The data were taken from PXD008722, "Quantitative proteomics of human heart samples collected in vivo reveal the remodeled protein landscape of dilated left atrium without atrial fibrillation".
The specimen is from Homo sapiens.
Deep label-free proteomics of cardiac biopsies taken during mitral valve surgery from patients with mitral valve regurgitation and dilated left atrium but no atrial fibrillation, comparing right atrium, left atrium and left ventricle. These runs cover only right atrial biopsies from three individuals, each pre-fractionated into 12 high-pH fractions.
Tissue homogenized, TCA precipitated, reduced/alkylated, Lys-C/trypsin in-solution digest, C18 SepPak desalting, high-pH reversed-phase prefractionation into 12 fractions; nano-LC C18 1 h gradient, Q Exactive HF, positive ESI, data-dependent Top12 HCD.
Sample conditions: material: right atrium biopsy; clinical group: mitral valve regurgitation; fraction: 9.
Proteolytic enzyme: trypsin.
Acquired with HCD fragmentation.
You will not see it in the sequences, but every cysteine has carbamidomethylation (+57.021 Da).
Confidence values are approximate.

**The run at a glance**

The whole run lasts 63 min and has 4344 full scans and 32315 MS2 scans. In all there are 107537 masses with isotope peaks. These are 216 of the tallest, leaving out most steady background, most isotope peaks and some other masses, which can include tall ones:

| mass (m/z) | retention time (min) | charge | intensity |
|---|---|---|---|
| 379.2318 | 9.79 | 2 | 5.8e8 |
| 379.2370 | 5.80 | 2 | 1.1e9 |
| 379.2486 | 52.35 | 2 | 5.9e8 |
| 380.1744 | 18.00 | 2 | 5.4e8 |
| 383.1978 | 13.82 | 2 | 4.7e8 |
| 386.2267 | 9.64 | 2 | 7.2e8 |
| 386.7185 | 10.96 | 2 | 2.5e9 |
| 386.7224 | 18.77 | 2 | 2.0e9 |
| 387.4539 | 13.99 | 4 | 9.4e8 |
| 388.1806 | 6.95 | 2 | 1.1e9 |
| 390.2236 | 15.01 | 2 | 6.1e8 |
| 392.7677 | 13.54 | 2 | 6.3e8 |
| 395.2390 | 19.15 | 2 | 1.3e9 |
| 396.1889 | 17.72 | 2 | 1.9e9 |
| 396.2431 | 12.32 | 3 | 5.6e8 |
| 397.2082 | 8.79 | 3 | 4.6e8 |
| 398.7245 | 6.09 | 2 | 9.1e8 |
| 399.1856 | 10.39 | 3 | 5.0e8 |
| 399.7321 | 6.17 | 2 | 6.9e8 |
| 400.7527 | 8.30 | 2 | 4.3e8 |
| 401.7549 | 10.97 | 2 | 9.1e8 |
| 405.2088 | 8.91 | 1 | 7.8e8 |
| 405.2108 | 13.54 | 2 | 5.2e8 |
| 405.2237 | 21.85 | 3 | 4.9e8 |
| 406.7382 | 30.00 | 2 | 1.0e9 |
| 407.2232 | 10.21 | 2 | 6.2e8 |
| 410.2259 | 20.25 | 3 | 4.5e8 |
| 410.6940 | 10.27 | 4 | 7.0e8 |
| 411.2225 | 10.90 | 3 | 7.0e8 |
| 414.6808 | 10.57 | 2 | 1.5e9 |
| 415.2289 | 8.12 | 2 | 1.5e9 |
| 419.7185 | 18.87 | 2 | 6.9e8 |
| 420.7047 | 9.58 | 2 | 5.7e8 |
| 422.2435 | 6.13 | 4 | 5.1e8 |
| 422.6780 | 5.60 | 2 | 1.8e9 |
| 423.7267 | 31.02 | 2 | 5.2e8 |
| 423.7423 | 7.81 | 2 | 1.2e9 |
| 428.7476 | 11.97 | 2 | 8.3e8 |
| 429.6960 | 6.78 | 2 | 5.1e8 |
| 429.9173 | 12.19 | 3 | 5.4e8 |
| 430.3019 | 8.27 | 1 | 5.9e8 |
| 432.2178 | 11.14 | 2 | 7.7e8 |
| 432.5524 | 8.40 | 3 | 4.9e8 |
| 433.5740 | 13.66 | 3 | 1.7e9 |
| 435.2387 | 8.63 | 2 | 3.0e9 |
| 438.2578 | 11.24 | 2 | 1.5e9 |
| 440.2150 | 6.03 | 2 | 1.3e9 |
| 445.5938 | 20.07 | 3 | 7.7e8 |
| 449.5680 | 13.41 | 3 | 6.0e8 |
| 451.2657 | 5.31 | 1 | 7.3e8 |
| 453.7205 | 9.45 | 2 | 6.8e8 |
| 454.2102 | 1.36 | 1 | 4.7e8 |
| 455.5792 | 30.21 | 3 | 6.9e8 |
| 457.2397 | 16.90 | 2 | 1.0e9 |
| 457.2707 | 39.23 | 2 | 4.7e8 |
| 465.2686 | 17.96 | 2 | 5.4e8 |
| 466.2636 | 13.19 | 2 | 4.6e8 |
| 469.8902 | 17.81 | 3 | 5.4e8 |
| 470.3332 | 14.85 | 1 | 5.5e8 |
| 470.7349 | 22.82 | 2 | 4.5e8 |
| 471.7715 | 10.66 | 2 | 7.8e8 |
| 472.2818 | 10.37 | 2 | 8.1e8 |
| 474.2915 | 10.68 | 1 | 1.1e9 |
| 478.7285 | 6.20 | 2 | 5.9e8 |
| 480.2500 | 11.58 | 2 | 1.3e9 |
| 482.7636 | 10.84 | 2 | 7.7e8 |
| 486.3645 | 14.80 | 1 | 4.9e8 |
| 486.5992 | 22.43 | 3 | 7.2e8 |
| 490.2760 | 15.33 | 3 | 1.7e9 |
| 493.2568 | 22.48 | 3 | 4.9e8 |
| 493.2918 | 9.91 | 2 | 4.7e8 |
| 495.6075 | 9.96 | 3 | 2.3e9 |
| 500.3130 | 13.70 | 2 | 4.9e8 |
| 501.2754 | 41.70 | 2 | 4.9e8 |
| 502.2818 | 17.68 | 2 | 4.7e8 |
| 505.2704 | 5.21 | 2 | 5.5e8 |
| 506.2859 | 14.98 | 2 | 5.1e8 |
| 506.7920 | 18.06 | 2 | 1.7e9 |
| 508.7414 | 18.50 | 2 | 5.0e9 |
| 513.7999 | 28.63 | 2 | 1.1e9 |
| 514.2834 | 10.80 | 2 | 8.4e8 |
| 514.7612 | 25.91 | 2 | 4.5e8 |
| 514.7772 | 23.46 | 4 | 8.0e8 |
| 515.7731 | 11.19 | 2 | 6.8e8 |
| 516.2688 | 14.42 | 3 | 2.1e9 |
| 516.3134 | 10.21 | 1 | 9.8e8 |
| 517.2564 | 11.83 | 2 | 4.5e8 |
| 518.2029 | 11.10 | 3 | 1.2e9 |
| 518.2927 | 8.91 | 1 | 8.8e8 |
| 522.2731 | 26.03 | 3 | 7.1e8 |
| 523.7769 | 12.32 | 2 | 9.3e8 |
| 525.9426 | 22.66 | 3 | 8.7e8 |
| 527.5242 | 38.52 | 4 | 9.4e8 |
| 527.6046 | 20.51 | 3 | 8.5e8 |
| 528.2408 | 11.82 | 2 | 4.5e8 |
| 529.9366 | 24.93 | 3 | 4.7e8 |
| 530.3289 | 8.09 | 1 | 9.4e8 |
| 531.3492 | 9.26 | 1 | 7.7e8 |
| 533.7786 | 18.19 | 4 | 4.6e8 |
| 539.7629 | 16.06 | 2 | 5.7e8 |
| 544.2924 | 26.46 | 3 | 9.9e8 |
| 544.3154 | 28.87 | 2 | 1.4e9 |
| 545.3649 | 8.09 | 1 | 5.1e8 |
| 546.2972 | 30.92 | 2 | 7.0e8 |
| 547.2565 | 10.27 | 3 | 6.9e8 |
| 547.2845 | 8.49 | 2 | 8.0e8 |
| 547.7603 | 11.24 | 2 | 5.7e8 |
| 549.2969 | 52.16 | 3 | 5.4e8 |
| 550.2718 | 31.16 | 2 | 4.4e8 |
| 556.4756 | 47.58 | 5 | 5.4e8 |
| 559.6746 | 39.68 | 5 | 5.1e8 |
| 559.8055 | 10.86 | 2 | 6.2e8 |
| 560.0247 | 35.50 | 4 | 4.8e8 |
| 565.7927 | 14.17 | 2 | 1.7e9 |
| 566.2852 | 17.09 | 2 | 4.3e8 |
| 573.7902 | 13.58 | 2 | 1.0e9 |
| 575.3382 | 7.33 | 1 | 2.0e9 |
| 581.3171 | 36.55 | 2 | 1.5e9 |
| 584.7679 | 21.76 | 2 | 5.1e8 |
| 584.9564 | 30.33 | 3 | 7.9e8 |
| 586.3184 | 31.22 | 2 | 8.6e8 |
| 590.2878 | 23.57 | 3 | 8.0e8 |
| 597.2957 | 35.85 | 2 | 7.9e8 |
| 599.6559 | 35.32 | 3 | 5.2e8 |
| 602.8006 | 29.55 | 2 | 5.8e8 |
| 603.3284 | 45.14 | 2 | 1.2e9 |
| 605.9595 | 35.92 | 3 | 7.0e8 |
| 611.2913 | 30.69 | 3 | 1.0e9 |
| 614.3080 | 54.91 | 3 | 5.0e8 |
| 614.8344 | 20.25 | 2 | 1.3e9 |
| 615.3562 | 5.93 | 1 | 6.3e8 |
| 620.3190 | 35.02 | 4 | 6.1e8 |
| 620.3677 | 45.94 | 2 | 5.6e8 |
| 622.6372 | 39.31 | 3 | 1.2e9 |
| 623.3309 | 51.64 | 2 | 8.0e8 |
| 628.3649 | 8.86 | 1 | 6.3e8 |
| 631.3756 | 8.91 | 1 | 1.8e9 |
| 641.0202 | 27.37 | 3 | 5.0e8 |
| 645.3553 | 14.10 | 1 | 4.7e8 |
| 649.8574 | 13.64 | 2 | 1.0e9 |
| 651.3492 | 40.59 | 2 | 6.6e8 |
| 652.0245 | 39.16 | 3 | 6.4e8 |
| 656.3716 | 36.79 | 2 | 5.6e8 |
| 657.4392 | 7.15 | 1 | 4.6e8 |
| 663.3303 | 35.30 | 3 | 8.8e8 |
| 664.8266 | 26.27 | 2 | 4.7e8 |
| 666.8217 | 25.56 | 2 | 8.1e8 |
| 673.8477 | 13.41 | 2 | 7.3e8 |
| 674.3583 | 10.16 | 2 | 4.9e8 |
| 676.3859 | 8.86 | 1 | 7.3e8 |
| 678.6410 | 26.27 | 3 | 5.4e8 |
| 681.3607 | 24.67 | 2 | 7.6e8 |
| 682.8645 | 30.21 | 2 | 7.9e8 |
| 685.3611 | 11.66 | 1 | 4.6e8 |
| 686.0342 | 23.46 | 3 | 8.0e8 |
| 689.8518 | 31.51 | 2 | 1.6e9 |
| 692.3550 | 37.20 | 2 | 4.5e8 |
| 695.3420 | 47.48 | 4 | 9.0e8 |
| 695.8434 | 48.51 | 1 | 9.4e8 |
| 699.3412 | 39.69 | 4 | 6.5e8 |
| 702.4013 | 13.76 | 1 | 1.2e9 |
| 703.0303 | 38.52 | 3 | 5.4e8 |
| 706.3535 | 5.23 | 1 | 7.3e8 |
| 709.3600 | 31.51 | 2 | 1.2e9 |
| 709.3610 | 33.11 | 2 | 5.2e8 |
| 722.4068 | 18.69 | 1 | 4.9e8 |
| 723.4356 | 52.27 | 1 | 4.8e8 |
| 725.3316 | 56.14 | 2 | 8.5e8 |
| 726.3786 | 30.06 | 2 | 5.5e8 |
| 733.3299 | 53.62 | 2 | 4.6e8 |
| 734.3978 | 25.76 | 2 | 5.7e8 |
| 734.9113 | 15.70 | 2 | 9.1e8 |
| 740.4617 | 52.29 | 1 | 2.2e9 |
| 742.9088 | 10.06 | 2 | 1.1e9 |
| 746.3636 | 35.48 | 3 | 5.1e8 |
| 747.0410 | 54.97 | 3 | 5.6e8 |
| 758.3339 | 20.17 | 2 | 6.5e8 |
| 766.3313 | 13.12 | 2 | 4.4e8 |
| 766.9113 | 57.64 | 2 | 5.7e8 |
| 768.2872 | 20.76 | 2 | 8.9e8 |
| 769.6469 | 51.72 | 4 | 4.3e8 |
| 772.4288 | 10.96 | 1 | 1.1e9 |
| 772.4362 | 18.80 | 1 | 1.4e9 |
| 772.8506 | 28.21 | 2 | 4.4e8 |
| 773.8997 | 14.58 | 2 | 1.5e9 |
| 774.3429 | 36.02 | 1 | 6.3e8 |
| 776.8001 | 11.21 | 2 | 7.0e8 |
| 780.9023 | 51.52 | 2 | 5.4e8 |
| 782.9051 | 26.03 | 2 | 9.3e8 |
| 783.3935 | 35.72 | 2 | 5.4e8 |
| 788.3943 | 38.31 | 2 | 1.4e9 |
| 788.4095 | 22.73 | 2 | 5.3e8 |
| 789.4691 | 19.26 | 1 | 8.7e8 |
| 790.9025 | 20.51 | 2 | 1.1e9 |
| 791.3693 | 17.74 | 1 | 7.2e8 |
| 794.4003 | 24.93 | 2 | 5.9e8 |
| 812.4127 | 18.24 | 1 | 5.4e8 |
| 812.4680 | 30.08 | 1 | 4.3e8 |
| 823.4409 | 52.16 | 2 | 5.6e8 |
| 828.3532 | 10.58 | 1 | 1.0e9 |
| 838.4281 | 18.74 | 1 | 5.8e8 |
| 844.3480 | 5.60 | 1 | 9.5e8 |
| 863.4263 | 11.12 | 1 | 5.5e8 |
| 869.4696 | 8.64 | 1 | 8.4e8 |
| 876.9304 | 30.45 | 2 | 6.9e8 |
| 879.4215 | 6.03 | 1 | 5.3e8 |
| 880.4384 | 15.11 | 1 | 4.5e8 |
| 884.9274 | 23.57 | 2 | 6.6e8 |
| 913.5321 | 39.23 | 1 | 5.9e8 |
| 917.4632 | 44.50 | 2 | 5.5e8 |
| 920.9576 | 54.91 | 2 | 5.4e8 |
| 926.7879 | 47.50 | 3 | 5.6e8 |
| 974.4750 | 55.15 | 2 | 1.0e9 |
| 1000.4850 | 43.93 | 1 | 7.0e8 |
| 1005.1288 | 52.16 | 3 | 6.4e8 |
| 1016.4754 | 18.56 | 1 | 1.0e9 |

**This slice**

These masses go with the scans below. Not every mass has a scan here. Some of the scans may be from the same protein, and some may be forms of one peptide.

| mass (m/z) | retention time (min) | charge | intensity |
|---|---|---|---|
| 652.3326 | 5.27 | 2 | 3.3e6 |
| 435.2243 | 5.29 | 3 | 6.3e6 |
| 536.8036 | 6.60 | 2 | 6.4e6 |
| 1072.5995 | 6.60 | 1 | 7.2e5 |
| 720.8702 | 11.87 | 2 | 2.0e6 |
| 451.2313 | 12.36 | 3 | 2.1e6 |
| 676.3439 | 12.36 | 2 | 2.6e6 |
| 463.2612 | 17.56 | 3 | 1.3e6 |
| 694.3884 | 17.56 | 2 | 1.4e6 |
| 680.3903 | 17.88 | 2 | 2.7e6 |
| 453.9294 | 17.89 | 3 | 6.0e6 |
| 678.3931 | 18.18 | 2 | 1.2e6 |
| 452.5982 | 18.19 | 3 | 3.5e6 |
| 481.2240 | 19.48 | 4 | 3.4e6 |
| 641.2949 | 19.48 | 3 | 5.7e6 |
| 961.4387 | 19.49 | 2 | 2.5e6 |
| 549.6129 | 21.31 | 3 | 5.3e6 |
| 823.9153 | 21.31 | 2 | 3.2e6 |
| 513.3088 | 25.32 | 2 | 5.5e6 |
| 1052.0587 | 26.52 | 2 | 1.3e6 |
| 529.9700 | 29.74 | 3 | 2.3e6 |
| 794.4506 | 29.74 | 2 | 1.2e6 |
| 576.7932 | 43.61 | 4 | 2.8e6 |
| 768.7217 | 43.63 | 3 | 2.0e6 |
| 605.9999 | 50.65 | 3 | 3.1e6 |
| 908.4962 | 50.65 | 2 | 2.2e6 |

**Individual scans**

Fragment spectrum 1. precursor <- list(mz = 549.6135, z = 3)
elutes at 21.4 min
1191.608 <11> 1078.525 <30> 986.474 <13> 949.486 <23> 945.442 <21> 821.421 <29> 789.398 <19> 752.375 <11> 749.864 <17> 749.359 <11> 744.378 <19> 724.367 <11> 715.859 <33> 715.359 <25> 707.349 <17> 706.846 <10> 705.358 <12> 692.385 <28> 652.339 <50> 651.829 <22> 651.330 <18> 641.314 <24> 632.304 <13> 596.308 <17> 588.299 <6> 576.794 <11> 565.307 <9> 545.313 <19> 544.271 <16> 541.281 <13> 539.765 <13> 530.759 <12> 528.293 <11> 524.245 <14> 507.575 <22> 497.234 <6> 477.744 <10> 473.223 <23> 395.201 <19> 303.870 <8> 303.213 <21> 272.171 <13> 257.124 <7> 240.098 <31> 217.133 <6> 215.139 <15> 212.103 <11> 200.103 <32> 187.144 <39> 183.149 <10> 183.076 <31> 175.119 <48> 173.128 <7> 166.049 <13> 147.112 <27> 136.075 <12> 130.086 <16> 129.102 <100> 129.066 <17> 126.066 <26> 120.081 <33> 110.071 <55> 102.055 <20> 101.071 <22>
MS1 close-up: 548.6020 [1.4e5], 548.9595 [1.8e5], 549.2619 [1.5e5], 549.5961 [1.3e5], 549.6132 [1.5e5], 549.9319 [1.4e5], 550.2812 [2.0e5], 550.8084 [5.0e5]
Best candidate: AQQQLEQEFNQKR
Certainty: 99%
Peak annotations:
101.071	imm(Q)
102.055	imm(E)
120.081	imm(F)
175.119	y1
183.076	b2-NH3
200.103	b2
303.213	y2
528.293	y4-NH3
530.759	y8-H2O^2+
539.765	y8^2+
545.313	y4
596.308	y9^2+
651.330	y10-H2O^2+
651.829	y10-NH3^2+
692.385	y5
715.359	y11-H2O^2+
715.859	y11-NH3^2+
724.367	y11^2+
821.421	y6
949.486	y7
1078.525	y8
1191.608	y9

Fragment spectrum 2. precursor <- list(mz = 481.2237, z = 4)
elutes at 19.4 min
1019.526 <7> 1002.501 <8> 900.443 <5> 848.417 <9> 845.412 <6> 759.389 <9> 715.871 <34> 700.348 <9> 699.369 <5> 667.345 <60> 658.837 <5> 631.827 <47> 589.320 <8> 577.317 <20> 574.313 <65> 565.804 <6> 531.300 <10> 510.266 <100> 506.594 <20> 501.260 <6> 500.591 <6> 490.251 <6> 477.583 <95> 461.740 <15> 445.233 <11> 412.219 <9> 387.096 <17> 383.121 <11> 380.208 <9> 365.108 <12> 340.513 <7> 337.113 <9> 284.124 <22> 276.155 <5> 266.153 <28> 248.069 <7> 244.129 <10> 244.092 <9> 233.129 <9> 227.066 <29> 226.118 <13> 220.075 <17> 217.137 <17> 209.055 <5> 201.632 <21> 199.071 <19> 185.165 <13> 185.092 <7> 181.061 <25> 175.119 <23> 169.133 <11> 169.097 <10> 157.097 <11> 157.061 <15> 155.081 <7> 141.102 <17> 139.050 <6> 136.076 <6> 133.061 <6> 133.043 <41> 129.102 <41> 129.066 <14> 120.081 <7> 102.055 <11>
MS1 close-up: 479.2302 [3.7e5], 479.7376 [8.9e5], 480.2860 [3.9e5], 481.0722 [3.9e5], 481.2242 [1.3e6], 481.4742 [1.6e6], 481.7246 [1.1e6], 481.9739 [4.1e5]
Best candidate: EDCSPADKPYIDEARR
Certainty: 99%
Peak annotations:
102.055	a1
133.043	imm(C(cam))
136.076	imm(Y)
141.102	int(PA-CO)
157.097	int(SP-CO)
169.097	int(PA)
175.119	y1
185.092	int(SP)
201.632	y3^2+
220.075	int(CS-CO)
227.066	b2-H2O
244.129	int(DK)
248.069	int(CS)
266.153	y4^2+
284.124	int(PAD)
340.513	y8^3+
380.208	y6^2+
387.096	b3-H2O
412.219	int(PADK)
445.233	y11^3+
461.740	y7^2+
477.583	y12^3+
501.260	y8-H2O^2+
506.594	y13^3+
510.266	y8^2+
531.300	y4
565.804	y9-NH3^2+
574.313	y9^2+
631.827	y10^2+
658.837	y11-NH3^2+
667.345	y11^2+
715.871	y12^2+
759.389	y13^2+
1002.501	y8-NH3
1019.526	y8

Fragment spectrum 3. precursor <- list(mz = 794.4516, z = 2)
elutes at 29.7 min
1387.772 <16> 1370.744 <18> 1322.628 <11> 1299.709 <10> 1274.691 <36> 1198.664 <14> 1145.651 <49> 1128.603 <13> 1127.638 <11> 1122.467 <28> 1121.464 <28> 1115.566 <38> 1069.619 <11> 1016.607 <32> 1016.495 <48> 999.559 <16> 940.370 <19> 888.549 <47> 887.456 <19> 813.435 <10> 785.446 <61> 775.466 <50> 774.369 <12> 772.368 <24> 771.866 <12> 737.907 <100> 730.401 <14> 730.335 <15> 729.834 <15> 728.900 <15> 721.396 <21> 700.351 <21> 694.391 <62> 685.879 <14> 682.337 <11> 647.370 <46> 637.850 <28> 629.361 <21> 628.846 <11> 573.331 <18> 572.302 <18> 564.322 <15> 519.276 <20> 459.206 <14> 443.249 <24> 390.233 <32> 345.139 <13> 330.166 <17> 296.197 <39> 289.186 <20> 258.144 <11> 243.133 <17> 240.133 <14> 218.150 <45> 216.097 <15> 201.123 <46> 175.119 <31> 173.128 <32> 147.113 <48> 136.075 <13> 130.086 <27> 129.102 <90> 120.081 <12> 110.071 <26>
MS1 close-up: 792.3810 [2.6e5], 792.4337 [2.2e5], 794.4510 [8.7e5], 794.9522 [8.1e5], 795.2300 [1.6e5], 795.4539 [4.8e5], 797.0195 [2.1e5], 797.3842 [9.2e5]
Best candidate: ISLEEQLKKETAAK
Certainty: 99%
Peak annotations:
129.102	y1-H2O
130.086	y1-NH3
147.113	y1
173.128	a2
201.123	b2
218.150	y2
240.133	int(KE-H2O)
243.133	int(LE)
258.144	int(KE)
289.186	y3
296.197	b3-H2O
330.166	int(SLE)
390.233	y4
443.249	b4
459.206	int(SLEE)
519.276	y5
564.322	y10-H2O^2+
573.331	y10^2+
628.846	y11-H2O^2+
629.361	y6-H2O
637.850	y11^2+
647.370	y6
682.337	b6-H2O
685.879	b12^2+
694.391	y12^2+
700.351	b6
721.396	b13^2+
728.900	y13-H2O^2+
737.907	y13^2+
775.466	y7
785.446	parent-H2O^2+
813.435	b7
888.549	y8
1016.607	y9
1069.619	b9
1127.638	y10-H2O
1145.651	y10
1198.664	b10
1274.691	y11
1299.709	b11
1370.744	b12
1387.772	y12

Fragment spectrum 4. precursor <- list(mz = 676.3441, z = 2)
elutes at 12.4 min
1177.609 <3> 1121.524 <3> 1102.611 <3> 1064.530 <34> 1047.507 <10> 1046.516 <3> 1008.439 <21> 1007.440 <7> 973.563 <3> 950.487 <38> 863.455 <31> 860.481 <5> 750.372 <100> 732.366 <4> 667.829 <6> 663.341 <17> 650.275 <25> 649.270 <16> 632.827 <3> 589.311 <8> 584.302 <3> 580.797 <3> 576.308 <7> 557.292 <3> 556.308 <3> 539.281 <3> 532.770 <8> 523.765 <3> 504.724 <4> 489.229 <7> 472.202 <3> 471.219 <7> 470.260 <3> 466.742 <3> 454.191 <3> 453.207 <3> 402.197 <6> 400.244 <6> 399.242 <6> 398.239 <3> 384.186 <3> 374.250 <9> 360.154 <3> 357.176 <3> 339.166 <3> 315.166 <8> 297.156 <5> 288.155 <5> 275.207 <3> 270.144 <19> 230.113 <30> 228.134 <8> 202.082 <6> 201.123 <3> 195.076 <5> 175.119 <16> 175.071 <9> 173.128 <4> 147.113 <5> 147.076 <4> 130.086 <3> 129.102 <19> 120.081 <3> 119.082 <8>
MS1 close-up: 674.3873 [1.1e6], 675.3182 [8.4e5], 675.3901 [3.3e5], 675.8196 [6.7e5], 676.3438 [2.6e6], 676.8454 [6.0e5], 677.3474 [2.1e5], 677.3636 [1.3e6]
Best candidate: SSLNSISSSDAKR
Certainty: 99%
Peak annotations:
147.076	a2
173.128	int(SL-CO)
175.071	b2
175.119	y1
201.123	int(SL)
202.082	int(NS)
228.134	int(LN)
270.144	b3-H2O
288.155	b3
297.156	int(SLN-H2O)
315.166	int(SLN)
374.250	y3
384.186	b4-H2O
402.197	b4
466.742	y9-H2O^2+
471.219	b5-H2O
472.202	b5-NH3
489.229	b5
523.765	y10-H2O^2+
532.770	y10^2+
576.308	y5
580.797	y11-NH3^2+
584.302	b6-H2O
589.311	y11^2+
632.827	y12^2+
663.341	y6
667.829	parent-NH3^2+
732.366	y7-H2O
750.372	y7
863.455	y8
950.487	y9
1046.516	y10-H2O
1047.507	y10-NH3
1064.530	y10
1177.609	y11

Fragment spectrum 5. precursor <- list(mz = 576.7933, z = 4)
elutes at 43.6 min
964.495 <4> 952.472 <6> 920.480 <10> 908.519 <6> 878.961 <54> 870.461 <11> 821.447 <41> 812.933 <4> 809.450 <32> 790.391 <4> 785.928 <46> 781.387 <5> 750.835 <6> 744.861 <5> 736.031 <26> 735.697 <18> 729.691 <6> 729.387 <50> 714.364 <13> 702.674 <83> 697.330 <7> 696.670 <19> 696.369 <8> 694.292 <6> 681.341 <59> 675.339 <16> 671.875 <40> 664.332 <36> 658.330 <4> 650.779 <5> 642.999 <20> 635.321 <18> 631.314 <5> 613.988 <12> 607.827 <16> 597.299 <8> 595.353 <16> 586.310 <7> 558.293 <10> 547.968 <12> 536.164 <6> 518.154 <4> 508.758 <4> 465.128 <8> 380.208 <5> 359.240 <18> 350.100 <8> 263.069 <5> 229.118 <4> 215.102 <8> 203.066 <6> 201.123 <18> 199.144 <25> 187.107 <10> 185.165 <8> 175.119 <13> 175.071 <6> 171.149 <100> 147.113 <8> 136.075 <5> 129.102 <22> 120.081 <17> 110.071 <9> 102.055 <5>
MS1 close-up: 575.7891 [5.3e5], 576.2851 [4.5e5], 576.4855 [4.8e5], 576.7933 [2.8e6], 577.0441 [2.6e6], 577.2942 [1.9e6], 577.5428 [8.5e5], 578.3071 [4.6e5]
Best candidate: VVDSM[Oxidation]DALDKVVQEREDALR
Certainty: 99%
Peak annotations:
102.055	imm(E)
171.149	a2
175.071	int(DS-CO)
175.119	y1
187.107	int(VD-CO)
199.144	b2
201.123	int(LD-CO)
203.066	int(DS)
215.102	int(VD)
229.118	int(LD)
263.069	int(M[Oxidation]D)
350.100	int(DSM[Oxidation])
359.240	y3
380.208	y6^2+
465.128	int(DSM[Oxidation]D)
508.758	y8^2+
547.968	y14^3+
558.293	y9^2+
586.310	y15^3+
607.827	y10^2+
635.321	y16^3+
664.332	y17^3+
671.875	y11^2+
702.674	y18^3+
729.387	y12^2+
735.697	y19^3+
736.031	y19^3+ 13C
785.928	y13^2+
812.933	y14-NH3^2+
821.447	y14^2+
878.961	y15^2+
920.480	y16-CH4SO^2+
952.472	y16^2+

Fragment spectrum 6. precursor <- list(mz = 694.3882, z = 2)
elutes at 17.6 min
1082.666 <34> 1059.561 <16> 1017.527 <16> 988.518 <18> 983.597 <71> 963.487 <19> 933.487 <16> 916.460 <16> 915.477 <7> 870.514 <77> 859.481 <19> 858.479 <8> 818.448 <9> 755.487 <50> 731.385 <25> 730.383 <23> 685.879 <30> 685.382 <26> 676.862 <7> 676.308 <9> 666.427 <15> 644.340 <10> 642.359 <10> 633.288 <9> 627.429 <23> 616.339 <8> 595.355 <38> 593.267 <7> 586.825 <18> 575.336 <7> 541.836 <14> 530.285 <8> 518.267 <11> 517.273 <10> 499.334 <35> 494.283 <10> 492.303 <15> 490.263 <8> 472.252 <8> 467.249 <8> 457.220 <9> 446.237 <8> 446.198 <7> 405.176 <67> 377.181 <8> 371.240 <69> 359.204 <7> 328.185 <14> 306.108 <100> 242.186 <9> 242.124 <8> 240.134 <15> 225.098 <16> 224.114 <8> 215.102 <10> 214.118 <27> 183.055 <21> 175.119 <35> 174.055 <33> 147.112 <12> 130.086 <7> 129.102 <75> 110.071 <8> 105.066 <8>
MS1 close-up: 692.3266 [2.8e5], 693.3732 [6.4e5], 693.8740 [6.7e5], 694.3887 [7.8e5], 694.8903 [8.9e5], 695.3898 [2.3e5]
Best candidate: SW[Dioxidation]VIDQKKPVR
Certainty: 90%
Peak annotations:
175.119	y1
306.108	b2
328.185	int(VID)
371.240	y3
377.181	a3
405.176	b3
492.303	y8^2+
499.334	y4
541.836	y9^2+
627.429	y5
633.288	b5
642.359	y10-NH3^2+
685.382	parent-H2O^2+
685.879	parent-NH3^2+
755.487	y6
870.514	y7
983.597	y8
1017.527	b8
1082.666	y9

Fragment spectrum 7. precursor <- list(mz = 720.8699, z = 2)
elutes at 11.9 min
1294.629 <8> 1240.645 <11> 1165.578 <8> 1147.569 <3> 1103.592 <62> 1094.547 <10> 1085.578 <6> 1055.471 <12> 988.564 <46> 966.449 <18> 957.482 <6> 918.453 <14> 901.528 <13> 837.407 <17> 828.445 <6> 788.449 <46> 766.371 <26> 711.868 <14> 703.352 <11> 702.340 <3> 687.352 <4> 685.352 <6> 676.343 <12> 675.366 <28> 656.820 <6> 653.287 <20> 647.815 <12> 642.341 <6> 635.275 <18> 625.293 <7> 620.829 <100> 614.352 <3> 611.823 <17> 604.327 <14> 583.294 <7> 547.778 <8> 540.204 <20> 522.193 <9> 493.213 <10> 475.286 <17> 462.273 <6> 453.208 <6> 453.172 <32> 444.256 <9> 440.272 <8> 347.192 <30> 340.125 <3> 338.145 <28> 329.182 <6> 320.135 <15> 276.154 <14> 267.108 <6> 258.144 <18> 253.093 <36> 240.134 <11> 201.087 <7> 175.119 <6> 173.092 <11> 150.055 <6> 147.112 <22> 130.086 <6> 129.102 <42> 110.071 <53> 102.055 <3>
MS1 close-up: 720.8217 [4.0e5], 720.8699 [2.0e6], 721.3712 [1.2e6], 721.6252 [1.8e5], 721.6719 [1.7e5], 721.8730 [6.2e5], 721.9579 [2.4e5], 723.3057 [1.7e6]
Best candidate: AEHDSILAEKAEK
Certainty: 99%
Peak annotations:
102.055	imm(E)
110.071	imm(H)
129.102	y1-H2O
130.086	y1-NH3
147.112	y1
173.092	a2
201.087	b2
253.093	int(HD)
258.144	y2-H2O
267.108	int(EH)
276.154	y2
320.135	b3-H2O
329.182	y3-H2O
338.145	b3
340.125	int(HDS)
347.192	y3
453.172	b4
453.208	int(HDSI)
475.286	y4
522.193	b5-H2O
540.204	b5
547.778	b10^2+
583.294	b11^2+
604.327	y5
611.823	y11-H2O^2+
620.829	y11^2+
625.293	a6
635.275	b6-H2O
647.815	b12^2+
653.287	b6
675.366	y6
676.343	y12-H2O^2+
685.352	y12^2+
711.868	parent-H2O^2+
766.371	b7
788.449	y7
837.407	b8
901.528	y8
966.449	b9
988.564	y9
1085.578	y10-H2O
1094.547	b10
1103.592	y10
1147.569	b11-H2O
1165.578	b11
1240.645	y11
1294.629	b12

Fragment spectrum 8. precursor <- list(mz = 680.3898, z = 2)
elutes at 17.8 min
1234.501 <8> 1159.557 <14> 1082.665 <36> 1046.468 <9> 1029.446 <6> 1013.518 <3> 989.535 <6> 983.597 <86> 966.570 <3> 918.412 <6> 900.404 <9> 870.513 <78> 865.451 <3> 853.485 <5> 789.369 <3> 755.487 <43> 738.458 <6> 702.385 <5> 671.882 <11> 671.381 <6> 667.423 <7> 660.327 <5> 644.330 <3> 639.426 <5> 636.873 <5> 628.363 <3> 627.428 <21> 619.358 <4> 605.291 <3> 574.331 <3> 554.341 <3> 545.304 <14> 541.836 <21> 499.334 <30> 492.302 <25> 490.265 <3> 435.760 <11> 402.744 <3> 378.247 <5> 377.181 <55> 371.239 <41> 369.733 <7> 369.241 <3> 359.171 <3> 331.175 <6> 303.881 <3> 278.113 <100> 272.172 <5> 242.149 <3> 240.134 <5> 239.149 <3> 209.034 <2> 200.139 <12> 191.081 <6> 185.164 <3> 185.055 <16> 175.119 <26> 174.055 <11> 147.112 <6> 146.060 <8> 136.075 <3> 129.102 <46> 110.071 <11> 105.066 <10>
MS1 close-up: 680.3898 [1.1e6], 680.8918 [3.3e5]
Relative to scan 6, this peptide measures about 28.00 Da lighter. Shared peaks include that scan's y4, y5, y6, y7, y8, y8^2+, y9 and y9^2+. Moved by the same mass: that scan's b2 to 278.113, b3 to 377.181, b5 to 605.291, b8 to 989.535.
Best candidate: SW[Trp->Kynurenin]VIDQKKPVR
Certainty: 90%
Peak annotations:
175.119	y1
278.113	b2
359.171	b3-H2O
369.733	y6-NH3^2+
371.239	y3
377.181	b3
378.247	y6^2+
435.760	y7^2+
490.265	b4
492.302	y8^2+
499.334	y4
541.836	y9^2+
605.291	b5
627.428	y5
628.363	y10-NH3^2+
636.873	y10^2+
671.381	parent-H2O^2+
671.882	parent-NH3^2+
738.458	y6-NH3
755.487	y6
853.485	y7-NH3
870.513	y7
966.570	y8-NH3
983.597	y8
989.535	b8
1082.665	y9

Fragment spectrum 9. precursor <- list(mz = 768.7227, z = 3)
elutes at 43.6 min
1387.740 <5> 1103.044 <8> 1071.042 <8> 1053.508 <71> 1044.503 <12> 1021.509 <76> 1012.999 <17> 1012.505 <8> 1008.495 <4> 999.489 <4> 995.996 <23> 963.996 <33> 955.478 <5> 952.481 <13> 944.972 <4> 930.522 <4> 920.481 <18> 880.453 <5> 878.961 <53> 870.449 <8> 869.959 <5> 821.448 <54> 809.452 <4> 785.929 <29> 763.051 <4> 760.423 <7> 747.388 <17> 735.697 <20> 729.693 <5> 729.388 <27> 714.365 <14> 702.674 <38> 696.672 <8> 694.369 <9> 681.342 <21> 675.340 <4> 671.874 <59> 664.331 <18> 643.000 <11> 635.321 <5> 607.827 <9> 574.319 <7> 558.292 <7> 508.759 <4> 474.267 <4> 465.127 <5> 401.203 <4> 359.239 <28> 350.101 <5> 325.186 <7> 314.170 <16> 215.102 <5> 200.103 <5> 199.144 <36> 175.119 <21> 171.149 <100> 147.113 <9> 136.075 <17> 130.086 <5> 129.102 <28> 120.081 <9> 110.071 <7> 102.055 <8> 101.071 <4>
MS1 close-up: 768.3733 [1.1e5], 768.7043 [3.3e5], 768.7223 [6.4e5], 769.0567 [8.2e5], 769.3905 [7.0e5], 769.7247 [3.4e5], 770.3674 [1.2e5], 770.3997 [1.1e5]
The same neutral mass as scan 5, at another charge and at about the same time. Shared peaks include scan 5's y12^2+, y13^2+, y14^2+, y15^2+, y16^2+, y17^3+, y18^3+ and y19^3+.
Best candidate: VVDSM[Oxidation]DALDKVVQEREDALR
Certainty: 99%
Peak annotations:
101.071	imm(Q)
102.055	imm(E)
171.149	a2
175.119	y1
199.144	b2
215.102	int(VD)
314.170	b3
350.101	int(DSM[Oxidation])
359.239	y3
401.203	b4
465.127	int(DSM[Oxidation]D)
474.267	y4
508.759	y8^2+
558.292	y9^2+
607.827	y10^2+
664.331	y17^3+
671.874	y11^2+
702.674	y18^3+
729.388	y12^2+
735.697	y19^3+
747.388	parent-CH4SO^3+
763.051	parent-NH3^3+
785.929	y13^2+
821.448	y14^2+
869.959	y15-H2O^2+
870.449	y7-H2O
878.961	y15^2+
920.481	y16-CH4SO^2+
952.481	y16^2+
963.996	y17-CH4SO^2+
995.996	y17^2+
999.489	y8-NH3
1021.509	y18-CH4SO^2+
1044.503	y18-H2O^2+
1053.508	y18^2+
1071.042	y19-CH4SO^2+
1103.044	y19^2+

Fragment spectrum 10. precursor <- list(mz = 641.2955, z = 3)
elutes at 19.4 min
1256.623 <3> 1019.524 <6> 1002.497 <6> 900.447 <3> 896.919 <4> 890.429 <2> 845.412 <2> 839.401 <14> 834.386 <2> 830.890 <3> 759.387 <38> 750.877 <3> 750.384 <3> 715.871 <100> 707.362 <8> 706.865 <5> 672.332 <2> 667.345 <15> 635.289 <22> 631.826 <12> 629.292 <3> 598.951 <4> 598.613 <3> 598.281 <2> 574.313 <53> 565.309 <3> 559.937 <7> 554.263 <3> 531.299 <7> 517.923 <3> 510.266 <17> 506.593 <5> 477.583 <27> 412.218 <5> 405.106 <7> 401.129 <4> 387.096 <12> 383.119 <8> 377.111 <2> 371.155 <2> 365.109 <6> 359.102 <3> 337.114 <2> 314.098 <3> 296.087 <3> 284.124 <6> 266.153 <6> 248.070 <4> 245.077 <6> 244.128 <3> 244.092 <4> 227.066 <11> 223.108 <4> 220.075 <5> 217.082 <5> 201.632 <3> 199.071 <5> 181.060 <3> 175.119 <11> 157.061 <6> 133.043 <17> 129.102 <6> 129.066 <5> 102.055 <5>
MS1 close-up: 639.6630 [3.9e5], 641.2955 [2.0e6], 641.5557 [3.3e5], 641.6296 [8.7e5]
The same neutral mass as scan 2, in a different charge state and at about the same time. Recurring here: that scan's y8, y8^2+, y9^2+, y10^2+, y11^2+, y12^2+, y13^2+ and y13^3+.
Best candidate: EDCSPADKPYIDEARR
Certainty: 99%
Peak annotations:
102.055	a1
133.043	imm(C(cam))
175.119	y1
201.632	y3^2+
217.082	a2
220.075	int(CS-CO)
227.066	b2-H2O
244.128	int(DK)
245.077	b2
248.070	int(CS)
266.153	y4^2+
284.124	int(PAD)
371.155	int(SPAD)
377.111	a3
387.096	b3-H2O
405.106	b3
412.218	int(PADK)
506.593	y13^3+
510.266	y8^2+
531.299	y4
559.937	y14^3+
565.309	y9-H2O^2+
574.313	y9^2+
598.281	y15^3+
598.613	y15^3+ 13C
598.951	y15^3+ 13C2
629.292	y5-NH3
631.826	y10^2+
635.289	parent-H2O^3+
667.345	y11^2+
672.332	int(PADKPY)
706.865	y12-H2O^2+
707.362	y12-NH3^2+
715.871	y12^2+
750.384	y13-H2O^2+
750.877	y13-NH3^2+
759.387	y13^2+
830.890	y14-NH3^2+
839.401	y14^2+
896.919	y15^2+
1002.497	y8-NH3
1019.524	y8

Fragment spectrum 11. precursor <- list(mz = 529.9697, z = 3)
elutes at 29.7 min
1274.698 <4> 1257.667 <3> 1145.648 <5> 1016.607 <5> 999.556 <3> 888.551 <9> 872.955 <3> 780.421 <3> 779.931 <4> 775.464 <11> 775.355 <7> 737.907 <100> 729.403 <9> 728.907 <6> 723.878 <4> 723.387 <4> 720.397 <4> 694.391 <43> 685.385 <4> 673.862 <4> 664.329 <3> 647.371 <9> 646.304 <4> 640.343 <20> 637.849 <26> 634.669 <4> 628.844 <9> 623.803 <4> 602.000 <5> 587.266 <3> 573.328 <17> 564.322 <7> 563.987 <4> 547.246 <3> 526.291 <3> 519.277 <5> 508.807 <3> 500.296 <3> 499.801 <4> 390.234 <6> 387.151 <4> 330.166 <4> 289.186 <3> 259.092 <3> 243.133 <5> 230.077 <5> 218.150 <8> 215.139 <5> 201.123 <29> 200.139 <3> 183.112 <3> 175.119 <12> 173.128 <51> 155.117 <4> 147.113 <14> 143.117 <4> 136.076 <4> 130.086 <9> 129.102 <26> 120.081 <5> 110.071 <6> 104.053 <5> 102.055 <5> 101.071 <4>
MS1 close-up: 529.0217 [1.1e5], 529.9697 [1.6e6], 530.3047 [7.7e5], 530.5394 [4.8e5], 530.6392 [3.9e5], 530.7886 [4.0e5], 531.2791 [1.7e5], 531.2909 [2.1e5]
The same neutral mass as scan 3, at another charge and at about the same time. The peaks in common include that scan's y8, y9, y10, y10^2+, y11, y11^2+, y12^2+ and y13^2+.
Best candidate: ISLEEQLKKETAAK
Certainty: 99%
Peak annotations:
101.071	imm(Q)
102.055	imm(E)
129.102	y1-H2O
130.086	y1-NH3
147.113	y1
173.128	a2
183.112	b2-H2O
200.139	y2-H2O
201.123	b2
215.139	int(LE-CO)
218.150	y2
243.133	int(LE)
259.092	int(EE)
289.186	y3
330.166	int(SLE)
387.151	int(EEQ)
390.234	y4
499.801	y9-H2O^2+
500.296	y9-NH3^2+
508.807	y9^2+
519.277	y5
564.322	y10-H2O^2+
573.328	y10^2+
628.844	y11-H2O^2+
637.849	y11^2+
647.371	y6
685.385	y12-H2O^2+
694.391	y12^2+
728.907	y13-H2O^2+
729.403	y13-H2O^2+ 13C
737.907	y13^2+
775.464	y7
888.551	y8
1016.607	y9
1145.648	y10
1257.667	y11-NH3
1274.698	y11

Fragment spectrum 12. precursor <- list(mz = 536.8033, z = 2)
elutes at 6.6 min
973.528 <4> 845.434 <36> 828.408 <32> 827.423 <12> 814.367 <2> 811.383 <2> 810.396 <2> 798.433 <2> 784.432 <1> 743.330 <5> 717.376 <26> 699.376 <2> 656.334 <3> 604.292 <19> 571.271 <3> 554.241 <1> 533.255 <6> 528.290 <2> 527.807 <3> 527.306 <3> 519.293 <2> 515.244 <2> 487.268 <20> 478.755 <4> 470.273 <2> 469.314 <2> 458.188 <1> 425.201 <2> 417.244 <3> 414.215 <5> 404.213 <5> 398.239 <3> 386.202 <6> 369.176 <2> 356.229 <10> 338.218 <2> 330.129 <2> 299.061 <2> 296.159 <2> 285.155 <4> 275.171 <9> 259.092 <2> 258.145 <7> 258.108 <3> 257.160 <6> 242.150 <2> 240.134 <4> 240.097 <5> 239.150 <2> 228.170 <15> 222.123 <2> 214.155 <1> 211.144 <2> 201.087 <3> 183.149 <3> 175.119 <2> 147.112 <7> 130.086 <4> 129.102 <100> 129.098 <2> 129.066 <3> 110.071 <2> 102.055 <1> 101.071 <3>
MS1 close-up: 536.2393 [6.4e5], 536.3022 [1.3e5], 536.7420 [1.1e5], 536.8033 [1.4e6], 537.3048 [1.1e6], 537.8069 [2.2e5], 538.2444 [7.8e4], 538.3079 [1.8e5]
Best candidate: VKQLAEEQK
Certainty: 99%
Peak annotations:
101.071	imm(Q)
102.055	imm(E)
129.102	y1-H2O
130.086	y1-NH3
147.112	y1
201.087	int(AE)
211.144	b2-NH3
214.155	int(QL-CO)
228.170	b2
240.097	int(EQ-H2O)
242.150	int(QL)
257.160	y2-H2O
258.108	int(EQ)
258.145	y2-NH3
259.092	int(EE)
275.171	y2
330.129	int(AEE)
338.218	b3-H2O
356.229	b3
386.202	y3-H2O
404.213	y3
414.215	y7-H2O^2+
458.188	int(AEEQ)
469.314	b4
478.755	y8-NH3^2+
487.268	y8^2+
515.244	y4-H2O
528.290	parent-NH3^2+
533.255	y4
604.292	y5
717.376	y6
798.433	b7
827.423	y7-H2O
828.408	y7-NH3
845.434	y7
973.528	y8

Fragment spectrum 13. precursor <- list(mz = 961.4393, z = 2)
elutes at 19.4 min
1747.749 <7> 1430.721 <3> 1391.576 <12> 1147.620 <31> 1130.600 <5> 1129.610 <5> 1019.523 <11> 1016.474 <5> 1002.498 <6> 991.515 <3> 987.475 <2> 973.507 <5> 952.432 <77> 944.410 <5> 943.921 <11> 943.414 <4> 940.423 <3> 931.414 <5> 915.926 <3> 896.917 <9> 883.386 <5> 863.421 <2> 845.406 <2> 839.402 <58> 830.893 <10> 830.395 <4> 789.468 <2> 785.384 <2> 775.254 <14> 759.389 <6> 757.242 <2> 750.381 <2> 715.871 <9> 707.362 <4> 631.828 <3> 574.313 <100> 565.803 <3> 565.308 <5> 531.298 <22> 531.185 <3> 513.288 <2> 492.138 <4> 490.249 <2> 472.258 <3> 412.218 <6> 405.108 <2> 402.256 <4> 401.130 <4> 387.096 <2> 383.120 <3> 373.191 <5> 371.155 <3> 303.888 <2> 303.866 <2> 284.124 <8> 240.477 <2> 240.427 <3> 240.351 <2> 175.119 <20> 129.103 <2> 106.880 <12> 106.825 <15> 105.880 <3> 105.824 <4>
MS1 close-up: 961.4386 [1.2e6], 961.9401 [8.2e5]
The same neutral mass as scan 10, at another charge and at about the same time. Shared peaks include that scan's y4, y8, y9^2+, y10^2+, y12^2+, y13^2+, y14^2+ and y15^2+.
Best candidate: EDCSPADKPYIDEARR
Certainty: 99%
Peak annotations:
175.119	y1
284.124	int(PAD)
371.155	int(SPAD)
387.096	b3-H2O
402.256	y3
405.108	b3
412.218	int(PADK)
492.138	b4
513.288	y4-H2O
531.298	y4
565.308	y9-H2O^2+
565.803	y9-NH3^2+
574.313	y9^2+
631.828	y10^2+
707.362	y12-NH3^2+
715.871	y12^2+
750.381	y13-H2O^2+
757.242	b7-H2O
759.389	y13^2+
775.254	b7
830.395	y14-H2O^2+
830.893	y14-NH3^2+
839.402	y14^2+
896.917	y15^2+
952.432	parent-H2O^2+
1002.498	y8-NH3
1019.523	y8
1129.610	y9-H2O
1130.600	y9-NH3
1147.620	y9
1391.576	b12
1747.749	b15

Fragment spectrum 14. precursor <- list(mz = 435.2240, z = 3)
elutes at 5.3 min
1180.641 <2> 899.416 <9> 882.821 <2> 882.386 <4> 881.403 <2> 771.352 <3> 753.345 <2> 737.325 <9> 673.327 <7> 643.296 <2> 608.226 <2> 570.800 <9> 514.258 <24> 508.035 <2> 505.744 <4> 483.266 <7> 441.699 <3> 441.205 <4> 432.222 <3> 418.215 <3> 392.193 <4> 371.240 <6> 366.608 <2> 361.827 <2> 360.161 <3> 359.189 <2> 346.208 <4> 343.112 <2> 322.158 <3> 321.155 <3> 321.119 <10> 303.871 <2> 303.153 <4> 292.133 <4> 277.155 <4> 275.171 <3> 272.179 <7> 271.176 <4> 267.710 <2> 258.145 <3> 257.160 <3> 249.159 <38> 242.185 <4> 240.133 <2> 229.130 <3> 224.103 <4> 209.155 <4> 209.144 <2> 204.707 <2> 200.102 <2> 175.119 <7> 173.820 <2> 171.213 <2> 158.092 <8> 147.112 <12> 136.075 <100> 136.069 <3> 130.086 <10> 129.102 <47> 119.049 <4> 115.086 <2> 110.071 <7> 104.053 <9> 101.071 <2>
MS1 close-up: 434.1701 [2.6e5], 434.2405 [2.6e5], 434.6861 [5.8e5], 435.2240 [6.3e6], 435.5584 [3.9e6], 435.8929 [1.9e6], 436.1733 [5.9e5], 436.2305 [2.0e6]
Best candidate: YLKQQCHAQK
Certainty: 99%
Peak annotations:
101.071	imm(Q)
110.071	imm(H)
129.102	y1-H2O
130.086	y1-NH3
136.075	imm(Y)
147.112	y1
200.102	int(AQ)
242.185	int(LK)
249.159	a2
257.160	y2-H2O
258.145	y2-NH3
275.171	y2
277.155	b2
346.208	y3
441.699	y7-NH3^2+
483.266	y4
505.744	y8-NH3^2+
514.258	y8^2+
570.800	y9^2+
643.296	y5
771.352	y6
882.386	y7-NH3
899.416	y7

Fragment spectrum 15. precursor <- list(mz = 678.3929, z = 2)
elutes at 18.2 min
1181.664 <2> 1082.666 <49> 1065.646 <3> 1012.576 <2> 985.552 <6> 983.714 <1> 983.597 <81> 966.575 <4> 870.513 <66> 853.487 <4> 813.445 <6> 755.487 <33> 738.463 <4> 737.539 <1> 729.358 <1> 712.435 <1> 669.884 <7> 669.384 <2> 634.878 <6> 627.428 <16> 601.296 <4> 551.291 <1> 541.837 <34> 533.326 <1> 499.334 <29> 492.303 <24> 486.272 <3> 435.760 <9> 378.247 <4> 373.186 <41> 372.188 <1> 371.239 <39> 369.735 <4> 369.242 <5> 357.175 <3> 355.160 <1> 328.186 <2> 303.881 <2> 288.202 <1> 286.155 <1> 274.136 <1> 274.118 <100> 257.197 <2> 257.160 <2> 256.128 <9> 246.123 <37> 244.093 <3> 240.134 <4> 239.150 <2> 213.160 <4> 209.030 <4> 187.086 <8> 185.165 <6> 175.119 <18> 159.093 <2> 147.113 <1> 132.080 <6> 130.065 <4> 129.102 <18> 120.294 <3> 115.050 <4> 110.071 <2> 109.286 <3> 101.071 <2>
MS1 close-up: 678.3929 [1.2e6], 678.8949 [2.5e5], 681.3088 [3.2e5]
Compared with scan 8, this peptide measures about 3.99 Da lighter. Recurring here: scan 8's y6, y6^2+, y7, y7^2+, y8, y8^2+, y9 and y9^2+. Shifted by that mass: scan 8's b2 to 274.118, b3 to 373.186, b4 to 486.272, b5 to 601.296, b8 to 985.552.
Best candidate: SWVIDQKKPVR
Certainty: 99%
Peak annotations:
101.071	imm(Q)
159.093	imm(W)
175.119	y1
185.165	int(VI-CO)
213.160	int(VI)
244.093	int(DQ)
246.123	a2
257.160	y2-NH3
257.197	int(KK)
274.118	b2
286.155	int(WV)
328.186	int(VID)
357.175	int(IDQ)
369.735	y6-NH3^2+
371.239	y3
372.188	int(DQK)
373.186	b3
378.247	y6^2+
435.760	y7^2+
486.272	b4
492.303	y8^2+
499.334	y4
533.326	y9-NH3^2+
541.837	y9^2+
601.296	b5
627.428	y5
634.878	y10^2+
669.384	parent-H2O^2+
669.884	parent-NH3^2+
729.358	b6
738.463	y6-NH3
755.487	y6
853.487	y7-NH3
870.513	y7
966.575	y8-NH3
983.597	y8
985.552	b8
1065.646	y9-NH3
1082.666	y9
1181.664	b10

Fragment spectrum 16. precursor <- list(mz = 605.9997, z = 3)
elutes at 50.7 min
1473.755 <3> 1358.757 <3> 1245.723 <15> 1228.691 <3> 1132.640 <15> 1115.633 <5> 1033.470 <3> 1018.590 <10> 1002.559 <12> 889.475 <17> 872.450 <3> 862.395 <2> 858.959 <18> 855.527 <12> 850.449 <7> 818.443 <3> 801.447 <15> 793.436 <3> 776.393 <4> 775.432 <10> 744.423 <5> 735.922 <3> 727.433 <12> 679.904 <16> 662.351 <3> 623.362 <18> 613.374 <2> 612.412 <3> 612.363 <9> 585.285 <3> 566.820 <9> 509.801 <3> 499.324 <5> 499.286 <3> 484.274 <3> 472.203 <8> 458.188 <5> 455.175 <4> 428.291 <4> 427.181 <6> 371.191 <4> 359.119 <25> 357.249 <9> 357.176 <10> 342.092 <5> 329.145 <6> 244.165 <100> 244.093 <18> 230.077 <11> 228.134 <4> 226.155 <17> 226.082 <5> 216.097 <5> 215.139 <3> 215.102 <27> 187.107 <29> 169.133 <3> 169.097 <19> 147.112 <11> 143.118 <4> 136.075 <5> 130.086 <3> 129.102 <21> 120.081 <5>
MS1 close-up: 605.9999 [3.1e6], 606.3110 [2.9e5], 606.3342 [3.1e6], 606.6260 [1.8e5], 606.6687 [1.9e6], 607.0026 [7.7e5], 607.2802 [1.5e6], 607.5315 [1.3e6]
Best candidate: VDNEILNYKDLAALPK
Certainty: 99%
Peak annotations:
129.102	y1-H2O
130.086	y1-NH3
136.075	imm(Y)
147.112	y1
187.107	a2
215.102	b2
216.097	int(NE-CO)
226.082	int(NE-H2O)
226.155	y2-H2O
228.134	int(LN)
230.077	int(DN)
244.093	int(NE)
244.165	y2
329.145	b3
357.176	int(NEI)
357.249	y3
359.119	int(DNE)
371.191	int(DLAA)
458.188	b4
472.203	int(DNEI)
499.324	y5
509.801	y9^2+
566.820	y10^2+
612.412	y6
623.362	y11^2+
679.904	y12^2+
727.433	y7
744.423	y13^2+
801.447	y14^2+
850.449	y15-NH3^2+
855.527	y8
858.959	y15^2+
1018.590	y9
1132.640	y10
1228.691	y11-NH3
1245.723	y11

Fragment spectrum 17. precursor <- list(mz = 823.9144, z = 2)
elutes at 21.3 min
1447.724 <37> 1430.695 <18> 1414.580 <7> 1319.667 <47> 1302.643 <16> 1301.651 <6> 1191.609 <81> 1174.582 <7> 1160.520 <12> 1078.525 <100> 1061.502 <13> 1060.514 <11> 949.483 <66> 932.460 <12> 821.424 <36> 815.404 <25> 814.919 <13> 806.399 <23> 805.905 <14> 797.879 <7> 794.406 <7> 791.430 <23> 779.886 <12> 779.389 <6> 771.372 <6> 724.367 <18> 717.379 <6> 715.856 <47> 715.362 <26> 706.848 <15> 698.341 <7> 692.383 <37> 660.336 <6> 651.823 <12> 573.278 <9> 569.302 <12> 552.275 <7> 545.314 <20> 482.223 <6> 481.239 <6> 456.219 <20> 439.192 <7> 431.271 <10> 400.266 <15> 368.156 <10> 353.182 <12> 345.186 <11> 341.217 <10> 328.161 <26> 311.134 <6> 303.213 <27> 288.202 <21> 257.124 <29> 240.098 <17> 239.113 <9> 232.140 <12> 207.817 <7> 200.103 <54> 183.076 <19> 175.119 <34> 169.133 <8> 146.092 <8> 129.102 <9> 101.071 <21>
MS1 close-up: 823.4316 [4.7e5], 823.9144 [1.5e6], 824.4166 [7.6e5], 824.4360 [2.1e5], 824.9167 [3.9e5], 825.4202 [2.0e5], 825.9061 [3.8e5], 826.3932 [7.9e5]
The same neutral mass as scan 1, in a different charge state and at about the same time. Shared peaks include scan 1's y2, y4, y5, y6, y7, y8, y9 and y11^2+.
Best candidate: AQQQLEQEFNQKR
Certainty: 99%
Peak annotations:
101.071	imm(Q)
175.119	y1
183.076	b2-NH3
200.103	b2
257.124	int(QQ)
303.213	y2
311.134	b3-NH3
328.161	b3
431.271	y3
439.192	b4-NH3
456.219	b4
545.314	y4
552.275	b5-NH3
569.302	b5
651.823	y10-NH3^2+
660.336	y10^2+
692.383	y5
698.341	b6
715.362	y11-H2O^2+
715.856	y11-NH3^2+
724.367	y11^2+
779.389	y12-H2O^2+
779.886	y12-NH3^2+
815.404	parent-NH3^2+
821.424	y6
932.460	y7-NH3
949.483	y7
1060.514	y8-H2O
1061.502	y8-NH3
1078.525	y8
1174.582	y9-NH3
1191.609	y9
1301.651	y10-H2O
1302.643	y10-NH3
1319.667	y10
1430.695	y11-NH3
1447.724	y11

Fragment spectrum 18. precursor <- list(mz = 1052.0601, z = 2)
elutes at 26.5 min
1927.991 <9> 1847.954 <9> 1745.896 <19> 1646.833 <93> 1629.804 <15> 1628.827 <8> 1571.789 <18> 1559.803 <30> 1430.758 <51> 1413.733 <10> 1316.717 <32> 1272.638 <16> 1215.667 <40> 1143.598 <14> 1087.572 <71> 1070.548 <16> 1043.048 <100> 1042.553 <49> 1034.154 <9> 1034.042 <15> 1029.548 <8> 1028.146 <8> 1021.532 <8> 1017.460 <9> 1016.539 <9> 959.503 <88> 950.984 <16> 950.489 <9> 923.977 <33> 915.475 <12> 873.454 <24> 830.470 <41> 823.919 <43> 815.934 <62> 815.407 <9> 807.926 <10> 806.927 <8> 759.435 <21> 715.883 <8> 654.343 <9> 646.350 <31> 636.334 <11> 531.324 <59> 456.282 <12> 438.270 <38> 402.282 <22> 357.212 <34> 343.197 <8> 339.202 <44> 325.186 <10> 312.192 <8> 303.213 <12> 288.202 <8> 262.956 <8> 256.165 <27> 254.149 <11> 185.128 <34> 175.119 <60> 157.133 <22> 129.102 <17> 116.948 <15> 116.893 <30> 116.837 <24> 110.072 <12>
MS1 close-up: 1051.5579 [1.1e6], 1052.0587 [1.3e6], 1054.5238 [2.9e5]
Best candidate: AIATVSENTKQEAIDEVKR isolated at M+1
Certainty: 99%
Peak annotations:
157.133	a2
175.119	y1
185.128	b2
256.165	b3
303.213	y2
339.202	b4-H2O
357.212	b4
402.282	y3
438.270	b5-H2O
456.282	b5
531.324	y4
646.350	y5
654.343	b7-H2O
715.883	y12^2+
759.435	y6
815.407	y14-NH3^2+
823.919	y14^2+
830.470	y7
873.454	y15^2+
923.977	y16^2+
950.489	y17-H2O^2+
950.984	y17-NH3^2+
1042.553	parent-H2O^2+
1043.048	parent-NH3^2+
1070.548	y9-NH3
1087.572	y9
1143.598	b11
1215.667	y10
1272.638	b12
1316.717	y11
1413.733	y12-NH3
1430.758	y12
1559.803	y13
1571.789	b15
1628.827	y14-H2O
1629.804	y14-NH3
1646.833	y14
1745.896	y15
1927.991	b18

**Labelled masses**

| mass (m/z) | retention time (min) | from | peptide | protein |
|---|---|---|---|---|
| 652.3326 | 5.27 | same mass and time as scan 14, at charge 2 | YLKQQCHAQK | CMBL |
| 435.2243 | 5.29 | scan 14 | YLKQQCHAQK | CMBL |
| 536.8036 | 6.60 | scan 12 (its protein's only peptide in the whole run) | VKQLAEEQK | GADD45GIP1 (rests on one peptide) |
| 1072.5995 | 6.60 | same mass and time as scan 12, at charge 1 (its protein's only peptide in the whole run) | VKQLAEEQK | GADD45GIP1 (rests on one peptide) |
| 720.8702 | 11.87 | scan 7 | AEHDSILAEKAEK | TARS1 |
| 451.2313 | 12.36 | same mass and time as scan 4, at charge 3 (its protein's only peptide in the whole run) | SSLNSISSSDAKR | PDE1C (rests on one peptide) |
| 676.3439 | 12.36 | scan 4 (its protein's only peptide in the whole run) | SSLNSISSSDAKR | PDE1C (rests on one peptide) |
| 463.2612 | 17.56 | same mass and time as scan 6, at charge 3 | SW[Dioxidation]VIDQKKPVR | OLA1 |
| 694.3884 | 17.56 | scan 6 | SW[Dioxidation]VIDQKKPVR | OLA1 |
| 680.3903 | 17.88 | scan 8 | SW[Trp->Kynurenin]VIDQKKPVR | OLA1 |
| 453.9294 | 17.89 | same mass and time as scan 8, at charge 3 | SW[Trp->Kynurenin]VIDQKKPVR | OLA1 |
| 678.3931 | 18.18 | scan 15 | SWVIDQKKPVR | OLA1 |
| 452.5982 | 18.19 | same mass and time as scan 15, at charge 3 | SWVIDQKKPVR | OLA1 |
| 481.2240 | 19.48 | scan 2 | EDCSPADKPYIDEARR | CMBL |
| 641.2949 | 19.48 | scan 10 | EDCSPADKPYIDEARR | CMBL |
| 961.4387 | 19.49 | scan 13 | EDCSPADKPYIDEARR | CMBL |
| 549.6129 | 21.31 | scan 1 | AQQQLEQEFNQKR | RABEP1 |
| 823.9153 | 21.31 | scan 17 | AQQQLEQEFNQKR | RABEP1 |
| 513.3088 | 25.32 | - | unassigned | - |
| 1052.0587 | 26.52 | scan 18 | AIATVSENTKQEAIDEVKR isolated at M+1 | RABEP1 |
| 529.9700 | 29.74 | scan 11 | ISLEEQLKKETAAK | RABEP1 |
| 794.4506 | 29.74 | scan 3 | ISLEEQLKKETAAK | RABEP1 |
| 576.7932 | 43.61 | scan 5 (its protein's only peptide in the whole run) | VVDSM[Oxidation]DALDKVVQEREDALR | MRPL47 (rests on one peptide) |
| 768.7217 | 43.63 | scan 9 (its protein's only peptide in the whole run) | VVDSM[Oxidation]DALDKVVQEREDALR | MRPL47 (rests on one peptide) |
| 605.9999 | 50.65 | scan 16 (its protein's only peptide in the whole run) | VDNEILNYKDLAALPK | ABLIM3 (rests on one peptide) |
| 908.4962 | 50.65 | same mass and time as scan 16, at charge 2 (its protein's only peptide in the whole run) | VDNEILNYKDLAALPK | ABLIM3 (rests on one peptide) |

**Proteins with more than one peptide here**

- Scans 1, 3, 11, 17 and 18: 3 peptides of Rab GTPase-binding effector protein 1 (RABEP1, Q15276). These scans cover residues 31-43, 90-108 and 777-790 of its 862 residues.
- Scans 2, 10, 13 and 14: 2 peptides of Carboxymethylenebutenolidase homolog (CMBL, Q96DG6). These scans cover residues 116-125 and 220-235 of its 245 residues.